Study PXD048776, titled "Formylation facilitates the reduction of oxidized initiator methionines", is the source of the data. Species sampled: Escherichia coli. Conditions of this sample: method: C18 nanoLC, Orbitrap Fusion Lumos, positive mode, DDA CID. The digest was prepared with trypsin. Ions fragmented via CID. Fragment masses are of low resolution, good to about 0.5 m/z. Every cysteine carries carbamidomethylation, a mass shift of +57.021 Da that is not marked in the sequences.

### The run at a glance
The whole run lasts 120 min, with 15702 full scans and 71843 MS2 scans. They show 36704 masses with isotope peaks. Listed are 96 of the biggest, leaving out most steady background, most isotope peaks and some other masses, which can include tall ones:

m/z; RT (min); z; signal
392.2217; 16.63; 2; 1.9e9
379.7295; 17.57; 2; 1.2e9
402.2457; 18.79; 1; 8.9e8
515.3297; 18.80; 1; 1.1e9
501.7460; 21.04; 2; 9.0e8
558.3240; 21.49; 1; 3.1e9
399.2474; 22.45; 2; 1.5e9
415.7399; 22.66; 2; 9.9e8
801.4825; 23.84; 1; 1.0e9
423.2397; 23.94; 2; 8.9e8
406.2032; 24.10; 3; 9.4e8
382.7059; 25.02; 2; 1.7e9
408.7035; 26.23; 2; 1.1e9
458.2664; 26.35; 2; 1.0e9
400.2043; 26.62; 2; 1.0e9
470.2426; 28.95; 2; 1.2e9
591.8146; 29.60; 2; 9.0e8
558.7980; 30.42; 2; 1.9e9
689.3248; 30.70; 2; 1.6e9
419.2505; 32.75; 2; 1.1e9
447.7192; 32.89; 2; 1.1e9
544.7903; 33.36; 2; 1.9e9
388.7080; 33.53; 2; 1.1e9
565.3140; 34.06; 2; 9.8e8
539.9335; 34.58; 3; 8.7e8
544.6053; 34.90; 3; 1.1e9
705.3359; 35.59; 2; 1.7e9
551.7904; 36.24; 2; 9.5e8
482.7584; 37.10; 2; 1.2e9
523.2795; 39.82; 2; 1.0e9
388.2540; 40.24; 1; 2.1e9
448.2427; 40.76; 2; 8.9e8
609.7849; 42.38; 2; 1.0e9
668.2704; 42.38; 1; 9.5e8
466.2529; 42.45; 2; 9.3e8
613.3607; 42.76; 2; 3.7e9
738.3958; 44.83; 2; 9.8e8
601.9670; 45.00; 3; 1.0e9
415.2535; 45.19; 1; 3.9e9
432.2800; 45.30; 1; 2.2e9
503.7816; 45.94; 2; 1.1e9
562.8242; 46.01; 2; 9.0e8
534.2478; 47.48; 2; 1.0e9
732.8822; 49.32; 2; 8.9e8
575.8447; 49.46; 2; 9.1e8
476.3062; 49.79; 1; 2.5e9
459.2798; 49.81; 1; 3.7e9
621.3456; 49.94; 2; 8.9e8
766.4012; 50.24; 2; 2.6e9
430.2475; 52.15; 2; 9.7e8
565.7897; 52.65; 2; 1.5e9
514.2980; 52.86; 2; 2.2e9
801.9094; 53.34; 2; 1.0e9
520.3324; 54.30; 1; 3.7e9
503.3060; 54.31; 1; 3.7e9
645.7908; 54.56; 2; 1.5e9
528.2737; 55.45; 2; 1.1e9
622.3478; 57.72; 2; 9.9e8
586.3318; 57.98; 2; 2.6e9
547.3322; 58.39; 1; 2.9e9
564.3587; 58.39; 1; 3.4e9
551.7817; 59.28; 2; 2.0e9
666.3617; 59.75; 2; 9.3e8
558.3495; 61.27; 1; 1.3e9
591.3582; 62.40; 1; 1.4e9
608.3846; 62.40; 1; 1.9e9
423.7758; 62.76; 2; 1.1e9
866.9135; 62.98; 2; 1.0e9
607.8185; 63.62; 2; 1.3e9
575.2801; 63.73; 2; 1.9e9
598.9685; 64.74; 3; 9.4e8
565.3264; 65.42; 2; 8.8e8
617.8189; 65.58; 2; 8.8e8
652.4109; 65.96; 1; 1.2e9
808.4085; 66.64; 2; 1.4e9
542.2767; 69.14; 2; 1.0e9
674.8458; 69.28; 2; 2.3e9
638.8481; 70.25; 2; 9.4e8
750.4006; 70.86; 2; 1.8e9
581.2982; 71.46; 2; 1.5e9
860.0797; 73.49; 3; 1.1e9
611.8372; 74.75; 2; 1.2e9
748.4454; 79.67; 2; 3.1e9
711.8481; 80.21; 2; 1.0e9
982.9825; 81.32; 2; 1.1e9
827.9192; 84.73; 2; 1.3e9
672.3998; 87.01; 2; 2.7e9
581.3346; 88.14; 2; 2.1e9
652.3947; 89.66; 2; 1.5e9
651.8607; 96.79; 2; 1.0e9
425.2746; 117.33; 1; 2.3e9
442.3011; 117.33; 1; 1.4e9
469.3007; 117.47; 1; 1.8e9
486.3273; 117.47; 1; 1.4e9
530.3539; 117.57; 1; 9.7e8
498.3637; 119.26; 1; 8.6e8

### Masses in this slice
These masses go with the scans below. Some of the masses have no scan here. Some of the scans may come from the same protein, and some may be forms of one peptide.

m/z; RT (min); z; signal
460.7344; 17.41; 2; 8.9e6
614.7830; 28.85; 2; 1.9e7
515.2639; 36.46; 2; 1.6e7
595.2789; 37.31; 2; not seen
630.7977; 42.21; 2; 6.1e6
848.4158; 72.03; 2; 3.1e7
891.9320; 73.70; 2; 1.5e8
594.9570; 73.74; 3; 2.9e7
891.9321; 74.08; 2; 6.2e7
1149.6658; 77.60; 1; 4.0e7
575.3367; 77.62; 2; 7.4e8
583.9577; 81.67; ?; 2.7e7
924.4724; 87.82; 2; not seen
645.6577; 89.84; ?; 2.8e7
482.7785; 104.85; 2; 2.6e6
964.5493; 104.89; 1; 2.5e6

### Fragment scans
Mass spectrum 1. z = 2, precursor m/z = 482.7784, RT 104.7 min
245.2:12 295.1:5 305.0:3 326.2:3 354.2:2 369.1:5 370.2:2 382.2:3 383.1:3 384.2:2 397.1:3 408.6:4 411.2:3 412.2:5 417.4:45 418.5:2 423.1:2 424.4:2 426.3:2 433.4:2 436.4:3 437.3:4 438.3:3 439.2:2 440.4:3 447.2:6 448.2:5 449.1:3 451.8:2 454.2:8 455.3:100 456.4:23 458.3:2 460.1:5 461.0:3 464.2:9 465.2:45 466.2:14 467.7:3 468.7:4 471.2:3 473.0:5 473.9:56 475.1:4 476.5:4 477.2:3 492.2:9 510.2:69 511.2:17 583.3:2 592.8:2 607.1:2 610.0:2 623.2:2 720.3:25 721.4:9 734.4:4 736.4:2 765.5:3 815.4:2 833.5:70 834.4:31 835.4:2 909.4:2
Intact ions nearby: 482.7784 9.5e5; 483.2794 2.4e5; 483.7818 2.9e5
Best candidate: FFSQPLLL 99%
From: Malate dehydrogenase (mdh, P61891)
Labelled peaks: 245.2 y2+; 295.1 b2+; 354.2 a3+; 382.2 b3+; 437.3 y4-H2O+; 455.3 y4+; 456.4 y4+ isotope; 473.9 p-H2O++; 492.2 b4-H2O+; 510.2 b4+; 511.2 b4+ isotope; 583.3 y5+; 720.3 b6+; 721.4 b6+ isotope; 815.4 b7-H2O+; 833.5 b7+; 834.4 b7+ isotope

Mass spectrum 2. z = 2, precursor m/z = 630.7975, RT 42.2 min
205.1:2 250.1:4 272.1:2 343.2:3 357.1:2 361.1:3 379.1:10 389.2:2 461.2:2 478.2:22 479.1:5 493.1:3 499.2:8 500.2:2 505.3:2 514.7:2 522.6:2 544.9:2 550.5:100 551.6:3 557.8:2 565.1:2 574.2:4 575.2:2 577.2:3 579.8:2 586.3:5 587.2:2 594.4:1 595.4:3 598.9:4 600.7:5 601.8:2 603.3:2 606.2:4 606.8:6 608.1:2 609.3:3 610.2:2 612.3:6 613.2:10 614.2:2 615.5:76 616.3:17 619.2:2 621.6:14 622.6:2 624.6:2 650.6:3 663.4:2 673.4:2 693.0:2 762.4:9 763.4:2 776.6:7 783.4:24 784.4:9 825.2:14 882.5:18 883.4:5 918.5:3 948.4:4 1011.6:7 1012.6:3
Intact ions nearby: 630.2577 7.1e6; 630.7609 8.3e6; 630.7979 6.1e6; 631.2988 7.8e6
Best candidate: ALQGEQGVVECA 99%
From: Malate dehydrogenase (mdh, P61891)
Labelled peaks: 250.1 y2+; 361.1 y3-H2O+; 379.1 y3+; 478.2 y4+; 479.1 y4+ isotope; 499.2 b5+; 500.2 b5+ isotope; 577.2 y5+; 609.3 b6-H2O+; 621.6 p-H2O++; 762.4 y7+; 763.4 y7+ isotope; 783.4 b8+; 784.4 b8+ isotope; 882.5 b9+; 883.4 b9+ isotope; 948.4 y9+; 1011.6 b10+; 1012.6 b10+ isotope

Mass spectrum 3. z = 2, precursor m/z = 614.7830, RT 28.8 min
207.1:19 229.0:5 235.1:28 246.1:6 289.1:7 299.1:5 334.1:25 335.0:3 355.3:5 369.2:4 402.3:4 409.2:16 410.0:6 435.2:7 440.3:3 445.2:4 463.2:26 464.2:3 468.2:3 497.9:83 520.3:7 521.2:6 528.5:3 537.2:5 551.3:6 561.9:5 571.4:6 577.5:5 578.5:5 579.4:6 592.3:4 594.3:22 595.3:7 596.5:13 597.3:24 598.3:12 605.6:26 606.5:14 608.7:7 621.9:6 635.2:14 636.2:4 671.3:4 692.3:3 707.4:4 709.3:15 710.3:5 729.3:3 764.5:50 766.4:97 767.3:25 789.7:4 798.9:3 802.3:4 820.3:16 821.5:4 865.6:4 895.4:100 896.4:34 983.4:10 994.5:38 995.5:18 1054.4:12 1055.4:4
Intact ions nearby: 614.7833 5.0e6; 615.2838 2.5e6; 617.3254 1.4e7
Best candidate: AYVEGDGQYAR 99%
From: Malate dehydrogenase (mdh, P61891)
Labelled peaks: 207.1 a2+; 229.0 y2-NH3+; 235.1 b2+; 246.1 y2+; 334.1 b3+; 355.3 y6++; 409.2 y3+; 410.0 y3+ isotope; 435.2 a4+; 445.2 b4-H2O+; 463.2 b4+; 464.2 b4+ isotope; 497.9 y9++; 537.2 y4+; 594.3 y5+; 595.3 y5+ isotope; 605.6 p-H2O++; 635.2 b6+; 636.2 b6+ isotope; 709.3 y6+; 710.3 y6+ isotope; 766.4 y7+; 767.3 y7+ isotope; 802.3 b8-H2O+; 820.3 b8+; 821.5 b8+ isotope; 895.4 y8+; 896.4 y8+ isotope; 983.4 b9+; 994.5 y9+; 995.5 y9+ isotope; 1054.4 b10+; 1055.4 b10+ isotope

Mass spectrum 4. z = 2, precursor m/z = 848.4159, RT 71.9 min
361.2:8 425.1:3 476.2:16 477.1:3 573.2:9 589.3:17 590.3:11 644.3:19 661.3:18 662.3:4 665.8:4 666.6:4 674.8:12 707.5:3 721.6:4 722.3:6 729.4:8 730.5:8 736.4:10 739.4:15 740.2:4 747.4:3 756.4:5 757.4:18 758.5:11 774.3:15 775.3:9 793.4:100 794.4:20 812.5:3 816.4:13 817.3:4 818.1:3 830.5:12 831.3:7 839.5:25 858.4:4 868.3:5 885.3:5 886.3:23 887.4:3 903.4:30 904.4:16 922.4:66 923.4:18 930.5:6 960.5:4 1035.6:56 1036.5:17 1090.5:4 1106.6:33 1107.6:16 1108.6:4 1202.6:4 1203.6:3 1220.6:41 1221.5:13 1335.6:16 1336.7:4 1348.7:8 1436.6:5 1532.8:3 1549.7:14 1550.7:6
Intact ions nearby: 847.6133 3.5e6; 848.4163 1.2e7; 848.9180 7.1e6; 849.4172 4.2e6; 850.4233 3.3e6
Best candidate: AFEQNALEGM[Oxidation]LDTLK 99%
From: Malate dehydrogenase (mdh, P61891)
Labelled peaks: 361.2 y3+; 476.2 b4+ or y4+; 573.2 b5-NH3+; 589.3 y5+; 590.3 b5+; 644.3 b6-NH3+; 661.3 b6+; 662.3 b6+ isotope; 665.8 y12-H2O++; 674.8 y12++; 730.5 y13-H2O++; 736.4 y6+; 739.4 y13++; 756.4 b7-H2O+; 757.4 b7-NH3+; 758.5 b7-NH3+ isotope; 774.3 b7+; 775.3 b7+ isotope; 793.4 y7+; 794.4 y7+ isotope; 839.5 p-H2O++; 885.3 b8-H2O+; 886.3 b8-NH3+; 887.4 b8-NH3+ isotope; 903.4 b8+; 922.4 y8+; 923.4 y8+ isotope; 960.5 b9+; 1035.6 y9+; 1036.5 y9+ isotope; 1090.5 b10-NH3+; 1106.6 y10+; 1220.6 y11+; 1221.5 y11+ isotope; 1335.6 b12+; 1336.7 b12+ isotope; 1348.7 y12+; 1436.6 b13+; 1532.8 b14-NH3+; 1549.7 b14+; 1550.7 b14+ isotope

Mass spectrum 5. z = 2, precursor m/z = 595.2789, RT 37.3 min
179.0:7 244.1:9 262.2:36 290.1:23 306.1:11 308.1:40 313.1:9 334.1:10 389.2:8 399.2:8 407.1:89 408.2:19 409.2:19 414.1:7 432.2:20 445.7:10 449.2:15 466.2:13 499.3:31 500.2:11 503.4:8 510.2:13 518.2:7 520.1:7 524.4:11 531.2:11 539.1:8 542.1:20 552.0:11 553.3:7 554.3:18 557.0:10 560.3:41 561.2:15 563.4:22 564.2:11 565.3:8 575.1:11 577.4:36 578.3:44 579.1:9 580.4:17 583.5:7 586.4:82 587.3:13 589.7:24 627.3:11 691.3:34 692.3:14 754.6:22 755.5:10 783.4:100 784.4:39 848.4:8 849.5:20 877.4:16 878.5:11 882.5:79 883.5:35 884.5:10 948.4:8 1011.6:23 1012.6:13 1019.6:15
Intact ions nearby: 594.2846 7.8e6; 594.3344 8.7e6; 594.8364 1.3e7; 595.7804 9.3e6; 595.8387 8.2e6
Compared with scan 2, this peptide measures about 71.04 Da lighter. The peaks in common include that scan's b5+, b8+, b9+ and b10+. Moved by the same mass: that scan's y2+ to 179.0 (y1+ here), y3+ to 308.1 (y2+ here), y4+ to 407.1 (y3+ here), y7+ to 691.3 (y6+ here), y9+ to 877.4 (y8+ here).
Best candidate: ALQGEQGVVEC 99%
From: Malate dehydrogenase (mdh, P61891)
Labelled peaks: 179.0 y1+; 290.1 y2-H2O+; 308.1 y2+; 313.1 b3+; 389.2 y3-H2O+; 407.1 y3+; 408.2 y3+ isotope; 499.3 b5+; 500.2 b5+ isotope; 563.4 y5+; 564.2 y5+ isotope; 586.4 p-H2O++; 627.3 b6+; 691.3 y6+; 692.3 y6+ isotope; 783.4 b8+; 784.4 b8+ isotope; 877.4 y8+; 878.5 y8+ isotope; 882.5 b9+; 883.5 b9+ isotope; 1011.6 b10+; 1012.6 b10+ isotope

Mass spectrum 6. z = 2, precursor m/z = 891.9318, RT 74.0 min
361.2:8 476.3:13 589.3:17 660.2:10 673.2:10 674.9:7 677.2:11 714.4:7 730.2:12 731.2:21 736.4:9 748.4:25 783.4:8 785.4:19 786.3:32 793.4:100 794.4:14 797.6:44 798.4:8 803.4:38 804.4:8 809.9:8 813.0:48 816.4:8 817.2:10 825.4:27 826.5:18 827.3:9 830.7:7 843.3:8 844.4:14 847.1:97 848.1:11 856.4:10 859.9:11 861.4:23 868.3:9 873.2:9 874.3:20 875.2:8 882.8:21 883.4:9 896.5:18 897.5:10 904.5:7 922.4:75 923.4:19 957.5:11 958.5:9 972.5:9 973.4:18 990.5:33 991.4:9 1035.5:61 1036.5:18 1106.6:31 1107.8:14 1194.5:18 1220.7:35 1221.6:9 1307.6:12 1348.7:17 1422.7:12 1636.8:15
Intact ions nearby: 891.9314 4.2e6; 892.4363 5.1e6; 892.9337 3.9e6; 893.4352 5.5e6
Compared with scan 4, this peptide measures about 87.03 Da heavier. Shared peaks include that scan's y6+, y7+, y8+, y9+, y10+, y11+, y12+ and y12++. Shifted by that mass: that scan's b5+ to 677.2 (b6+ here), b6+ to 748.4 (b7+ here), b7+ to 861.4 (b8+ here), b8+ to 990.5 (b9+ here), b12+ to 1422.7 (b13+ here).
Best candidate: SAFEQNALEGM[Oxidation]LDTLK 99%
From: Malate dehydrogenase (mdh, P61891)
Labelled peaks: 361.2 y3+; 476.3 y4+; 589.3 y5+; 660.2 b6-NH3+; 674.9 y12++; 677.2 b6+; 730.2 b7-H2O+; 731.2 b7-NH3+; 736.4 y6+; 748.4 b7+; 793.4 y7+; 794.4 y7+ isotope; 813.0 y14++; 843.3 b8-H2O+; 844.4 b8-NH3+; 861.4 b8+; 882.8 p-H2O++; 904.5 y8-H2O+; 922.4 y8+; 923.4 y8+ isotope; 972.5 b9-H2O+; 973.4 b9-NH3+; 990.5 b9+; 991.4 b9+ isotope; 1035.5 y9+; 1036.5 y9+ isotope; 1106.6 y10+; 1194.5 b11+; 1220.7 y11+; 1221.6 y11+ isotope; 1307.6 b12+; 1348.7 y12+; 1422.7 b13+; 1636.8 b15+

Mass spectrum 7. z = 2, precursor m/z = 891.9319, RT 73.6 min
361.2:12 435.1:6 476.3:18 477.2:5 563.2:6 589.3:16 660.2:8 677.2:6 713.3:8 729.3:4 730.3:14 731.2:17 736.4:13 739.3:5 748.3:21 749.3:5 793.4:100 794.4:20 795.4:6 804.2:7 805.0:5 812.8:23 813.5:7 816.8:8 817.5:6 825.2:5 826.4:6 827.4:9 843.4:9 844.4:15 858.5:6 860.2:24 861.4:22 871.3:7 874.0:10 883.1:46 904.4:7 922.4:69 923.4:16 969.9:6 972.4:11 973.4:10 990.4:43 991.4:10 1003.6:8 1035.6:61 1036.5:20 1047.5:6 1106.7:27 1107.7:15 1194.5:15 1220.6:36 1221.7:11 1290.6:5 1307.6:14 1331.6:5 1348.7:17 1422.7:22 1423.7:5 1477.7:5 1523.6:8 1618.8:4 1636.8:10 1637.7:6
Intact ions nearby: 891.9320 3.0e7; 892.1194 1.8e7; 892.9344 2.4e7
Same precursor as scan 6 and at about the same time. The peaks in common include scan 6's y6+, y7+, y8+, y9+, y10+, y11+, y12+ and y14++.
Best candidate: SAFEQNALEGM[Oxidation]LDTLK 99%
From: Malate dehydrogenase (mdh, P61891)
Labelled peaks: 361.2 y3+; 435.1 b4+; 476.3 y4+; 477.2 y4+ isotope; 563.2 b5+; 589.3 y5+; 660.2 b6-NH3+; 677.2 b6+; 730.3 b7-H2O+; 731.2 b7-NH3+; 736.4 y6+; 739.3 y13++; 748.3 b7+; 749.3 b7+ isotope; 793.4 y7+; 794.4 y7+ isotope; 812.8 y14++; 843.4 b8-H2O+; 844.4 b8-NH3+; 883.1 p-H2O++; 904.4 y8-H2O+; 922.4 y8+; 923.4 y8+ isotope; 972.4 b9-H2O+; 990.4 b9+; 991.4 b9+ isotope; 1035.6 y9+; 1036.5 y9+ isotope; 1047.5 b10+; 1106.7 y10+; 1107.7 y10+ isotope; 1194.5 b11+; 1220.6 y11+; 1221.7 y11+ isotope; 1290.6 b12-NH3+; 1307.6 b12+; 1331.6 y12-NH3+; 1348.7 y12+; 1422.7 b13+; 1423.7 b13+ isotope; 1477.7 y13+; 1523.6 b14+; 1618.8 b15-H2O+; 1636.8 b15+; 1637.7 b15+ isotope

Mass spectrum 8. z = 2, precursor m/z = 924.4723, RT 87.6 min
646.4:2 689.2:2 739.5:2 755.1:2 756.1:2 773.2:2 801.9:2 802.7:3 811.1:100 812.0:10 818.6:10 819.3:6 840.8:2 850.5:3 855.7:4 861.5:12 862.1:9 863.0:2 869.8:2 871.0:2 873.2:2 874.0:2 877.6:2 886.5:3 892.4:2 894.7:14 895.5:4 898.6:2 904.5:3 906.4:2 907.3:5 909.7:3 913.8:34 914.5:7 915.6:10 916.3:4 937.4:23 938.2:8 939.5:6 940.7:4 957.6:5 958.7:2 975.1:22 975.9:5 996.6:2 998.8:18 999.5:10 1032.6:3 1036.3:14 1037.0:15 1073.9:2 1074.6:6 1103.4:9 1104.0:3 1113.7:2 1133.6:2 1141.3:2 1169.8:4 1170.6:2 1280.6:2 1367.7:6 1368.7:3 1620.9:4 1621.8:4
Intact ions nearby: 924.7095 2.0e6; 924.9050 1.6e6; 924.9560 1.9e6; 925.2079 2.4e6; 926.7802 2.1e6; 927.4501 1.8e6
Best candidate: QVPGVSFTEQEVADLTK 75%
From: Malate dehydrogenase (mdh, P61891), if the peptide is right
Labelled peaks: 646.4 y6+; 811.1 y15++; 886.5 y8-NH3+; 915.6 p-H2O++; 1032.6 y9+; 1133.6 y10+; 1367.7 y12+; 1368.7 y12+ isotope; 1620.9 y15+; 1621.8 y15+ isotope

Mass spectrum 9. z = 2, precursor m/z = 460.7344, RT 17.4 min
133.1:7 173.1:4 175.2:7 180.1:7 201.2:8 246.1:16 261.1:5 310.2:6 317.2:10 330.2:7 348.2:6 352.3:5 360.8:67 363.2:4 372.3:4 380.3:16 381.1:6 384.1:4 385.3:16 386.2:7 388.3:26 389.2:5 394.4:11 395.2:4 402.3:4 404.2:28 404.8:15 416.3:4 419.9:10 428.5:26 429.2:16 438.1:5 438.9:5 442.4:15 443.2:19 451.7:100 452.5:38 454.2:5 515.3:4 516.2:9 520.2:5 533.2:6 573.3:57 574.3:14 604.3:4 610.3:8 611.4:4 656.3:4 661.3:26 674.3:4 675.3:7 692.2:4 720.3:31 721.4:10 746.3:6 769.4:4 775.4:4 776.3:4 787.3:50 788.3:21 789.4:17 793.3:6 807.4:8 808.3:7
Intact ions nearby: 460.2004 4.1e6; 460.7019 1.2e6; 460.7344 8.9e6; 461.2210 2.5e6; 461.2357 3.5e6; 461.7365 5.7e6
Best candidate: LSM[Oxidation]GQAAAR 99%
From: Malate dehydrogenase (mdh, P61891)
Labelled peaks: 173.1 a2+; 175.2 y1+; 201.2 b2+; 246.1 y2+; 317.2 y3+; 330.2 b3-H2O+; 348.2 b3+; 360.8 y7++; 388.3 y4+; 389.2 y4+ isotope; 404.2 y8++; 451.7 p-H2O++; 515.3 b5-H2O+; 516.2 y5+ or b5-NH3+; 533.2 b5+; 573.3 y6+; 574.3 y6+ isotope; 604.3 b6+; 675.3 b7+; 720.3 y7+; 721.4 y7+ isotope; 746.3 b8+; 807.4 y8+

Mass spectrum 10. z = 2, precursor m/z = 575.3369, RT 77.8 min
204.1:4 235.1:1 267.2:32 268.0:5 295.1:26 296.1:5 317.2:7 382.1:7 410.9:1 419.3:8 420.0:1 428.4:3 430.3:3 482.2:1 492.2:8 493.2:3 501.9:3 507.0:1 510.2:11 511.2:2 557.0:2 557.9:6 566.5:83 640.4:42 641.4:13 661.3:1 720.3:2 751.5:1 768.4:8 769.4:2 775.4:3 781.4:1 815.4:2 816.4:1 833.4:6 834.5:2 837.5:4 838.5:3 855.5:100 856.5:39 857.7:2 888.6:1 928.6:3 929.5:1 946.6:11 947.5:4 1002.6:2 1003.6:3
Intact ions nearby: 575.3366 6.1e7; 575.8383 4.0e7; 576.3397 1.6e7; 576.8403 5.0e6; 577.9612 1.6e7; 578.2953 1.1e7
Against scan 1, this peptide measures about 185.12 Da heavier. The peaks in common include scan 1's b2+, b3+, b4+, b6+ and b7+. Shifted by that mass: scan 1's y2+ to 430.3 (y4+ here), y4+ to 640.4 (y6+ here), y5+ to 768.4 (y7+ here).
Best candidate: FFSQPLLLGK 99%
From: Malate dehydrogenase (mdh, P61891)
Labelled peaks: 204.1 y2+; 267.2 a2+; 295.1 b2+; 317.2 y3+; 382.1 b3+; 419.3 y8-H2O++; 428.4 y8++; 430.3 y4+; 492.2 b4-H2O+; 501.9 y9++; 510.2 b4+; 511.2 b4+ isotope; 566.5 p-H2O++; 640.4 y6+; 641.4 y6+ isotope; 720.3 b6+; 768.4 y7+; 769.4 y7+ isotope; 815.4 b7-H2O+; 833.4 b7+; 834.5 b7+ isotope; 837.5 y8-H2O+; 855.5 y8+; 856.5 y8+ isotope; 928.6 b8-H2O+; 946.6 b8+; 947.5 b8+ isotope; 1003.6 b9+

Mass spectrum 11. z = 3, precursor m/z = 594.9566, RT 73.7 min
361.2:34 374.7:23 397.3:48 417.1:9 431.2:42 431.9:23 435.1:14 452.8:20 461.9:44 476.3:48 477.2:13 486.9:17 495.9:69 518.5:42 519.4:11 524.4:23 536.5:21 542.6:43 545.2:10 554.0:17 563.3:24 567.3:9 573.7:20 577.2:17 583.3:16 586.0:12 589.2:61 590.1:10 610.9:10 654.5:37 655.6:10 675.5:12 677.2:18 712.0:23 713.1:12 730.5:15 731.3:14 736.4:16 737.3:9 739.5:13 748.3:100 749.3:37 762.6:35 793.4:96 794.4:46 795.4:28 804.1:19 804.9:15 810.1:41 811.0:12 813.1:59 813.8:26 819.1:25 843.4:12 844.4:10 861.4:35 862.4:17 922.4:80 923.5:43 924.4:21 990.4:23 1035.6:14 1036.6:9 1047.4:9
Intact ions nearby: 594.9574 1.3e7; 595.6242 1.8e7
Same neutral mass as scan 6, at another charge and at about the same time. Shared peaks include that scan's b9+, y3+, y4+, y6+, y7+, y8+, y9+ and y14++.
Best candidate: SAFEQNALEGM[Oxidation]LDTLK 99%
From: Malate dehydrogenase (mdh, P61891)
Labelled peaks: 361.2 y3+; 397.3 y7++; 431.2 b8++; 435.1 b4+; 461.9 y8++; 476.3 y4+; 477.2 y4+ isotope; 495.9 b9++; 518.5 y9++; 524.4 b10++; 554.0 y10++; 563.3 b5+; 610.9 y11++; 654.5 b12++; 677.2 b6+; 712.0 b13++; 736.4 y6+; 737.3 y6+ isotope; 739.5 y13++; 748.3 b7+; 749.3 b7+ isotope; 762.6 b14++; 793.4 y7+; 794.4 y7+ isotope; 813.1 y14++; 819.1 b15++; 843.4 b8-H2O+; 861.4 b8+; 862.4 b8+ isotope; 922.4 y8+; 923.5 y8+ isotope; 990.4 b9+; 1035.6 y9+; 1036.6 y9+ isotope; 1047.4 b10+

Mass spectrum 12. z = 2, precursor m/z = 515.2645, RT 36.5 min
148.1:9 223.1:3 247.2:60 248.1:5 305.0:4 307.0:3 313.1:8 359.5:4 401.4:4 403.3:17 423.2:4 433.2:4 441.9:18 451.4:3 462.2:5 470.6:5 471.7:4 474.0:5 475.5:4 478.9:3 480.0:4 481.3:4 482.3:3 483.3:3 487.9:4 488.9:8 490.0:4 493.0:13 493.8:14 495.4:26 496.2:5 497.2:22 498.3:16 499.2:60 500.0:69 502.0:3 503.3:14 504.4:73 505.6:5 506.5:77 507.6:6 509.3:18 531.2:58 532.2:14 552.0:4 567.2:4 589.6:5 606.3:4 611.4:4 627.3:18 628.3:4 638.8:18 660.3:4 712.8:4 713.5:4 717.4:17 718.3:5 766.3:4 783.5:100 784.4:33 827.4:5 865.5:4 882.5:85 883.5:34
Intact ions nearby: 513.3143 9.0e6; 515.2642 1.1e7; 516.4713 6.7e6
Compared with scan 5, the neutral mass is about 160.03 Da lighter. Shared peaks include that scan's b3+, b5+, b6+, b8+ and b9+. Shifted by that mass: scan 5's y2+ to 148.1 (y1+ here), y3+ to 247.2 (y2+ here), y5+ to 403.3 (y4+ here), y6+ to 531.2 (y5+ here), y8+ to 717.4 (y7+ here).
Best candidate: ALQGEQGVVE 99%
From: Malate dehydrogenase (mdh, P61891)
Labelled peaks: 148.1 y1+; 247.2 y2+; 313.1 b3+; 403.3 y4+; 481.3 b5-H2O+; 499.2 b5+; 506.5 p-H2O++; 531.2 y5+; 532.2 y5+ isotope; 627.3 b6+; 628.3 b6+ isotope; 660.3 y6+; 717.4 y7+; 718.3 y7+ isotope; 766.3 b8-NH3+; 783.5 b8+; 784.4 b8+ isotope; 827.4 y8-H2O+; 865.5 b9-NH3+; 882.5 b9+; 883.5 b9+ isotope

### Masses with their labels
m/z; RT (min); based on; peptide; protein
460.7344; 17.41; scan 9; LSM[Oxidation]GQAAAR; mdh
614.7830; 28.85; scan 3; AYVEGDGQYAR; mdh
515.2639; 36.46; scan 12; ALQGEQGVVE; mdh
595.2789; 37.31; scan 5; ALQGEQGVVEC; mdh
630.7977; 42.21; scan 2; ALQGEQGVVECA; mdh
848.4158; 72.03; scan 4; AFEQNALEGM[Oxidation]LDTLK; mdh
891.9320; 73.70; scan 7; SAFEQNALEGM[Oxidation]LDTLK; mdh
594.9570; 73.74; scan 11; SAFEQNALEGM[Oxidation]LDTLK; mdh
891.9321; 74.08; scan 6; SAFEQNALEGM[Oxidation]LDTLK; mdh
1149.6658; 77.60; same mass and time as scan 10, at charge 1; FFSQPLLLGK; mdh
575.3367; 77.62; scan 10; FFSQPLLLGK; mdh
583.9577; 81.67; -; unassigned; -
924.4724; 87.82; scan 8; QVPGVSFTEQEVADLTK (uncertain); mdh, if the peptide is right
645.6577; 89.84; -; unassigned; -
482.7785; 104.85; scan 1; FFSQPLLL; mdh
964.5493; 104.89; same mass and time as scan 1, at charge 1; FFSQPLLL; mdh

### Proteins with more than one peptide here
- Scans 1, 2, 3, 4, 5, 6, 7, 9, 10, 11 and 12: 9 peptides of Malate dehydrogenase (mdh, P61891). These scans cover residues 225-233, 241-272 and 285-300 of its 312 residues. Scan 8 may belong here too.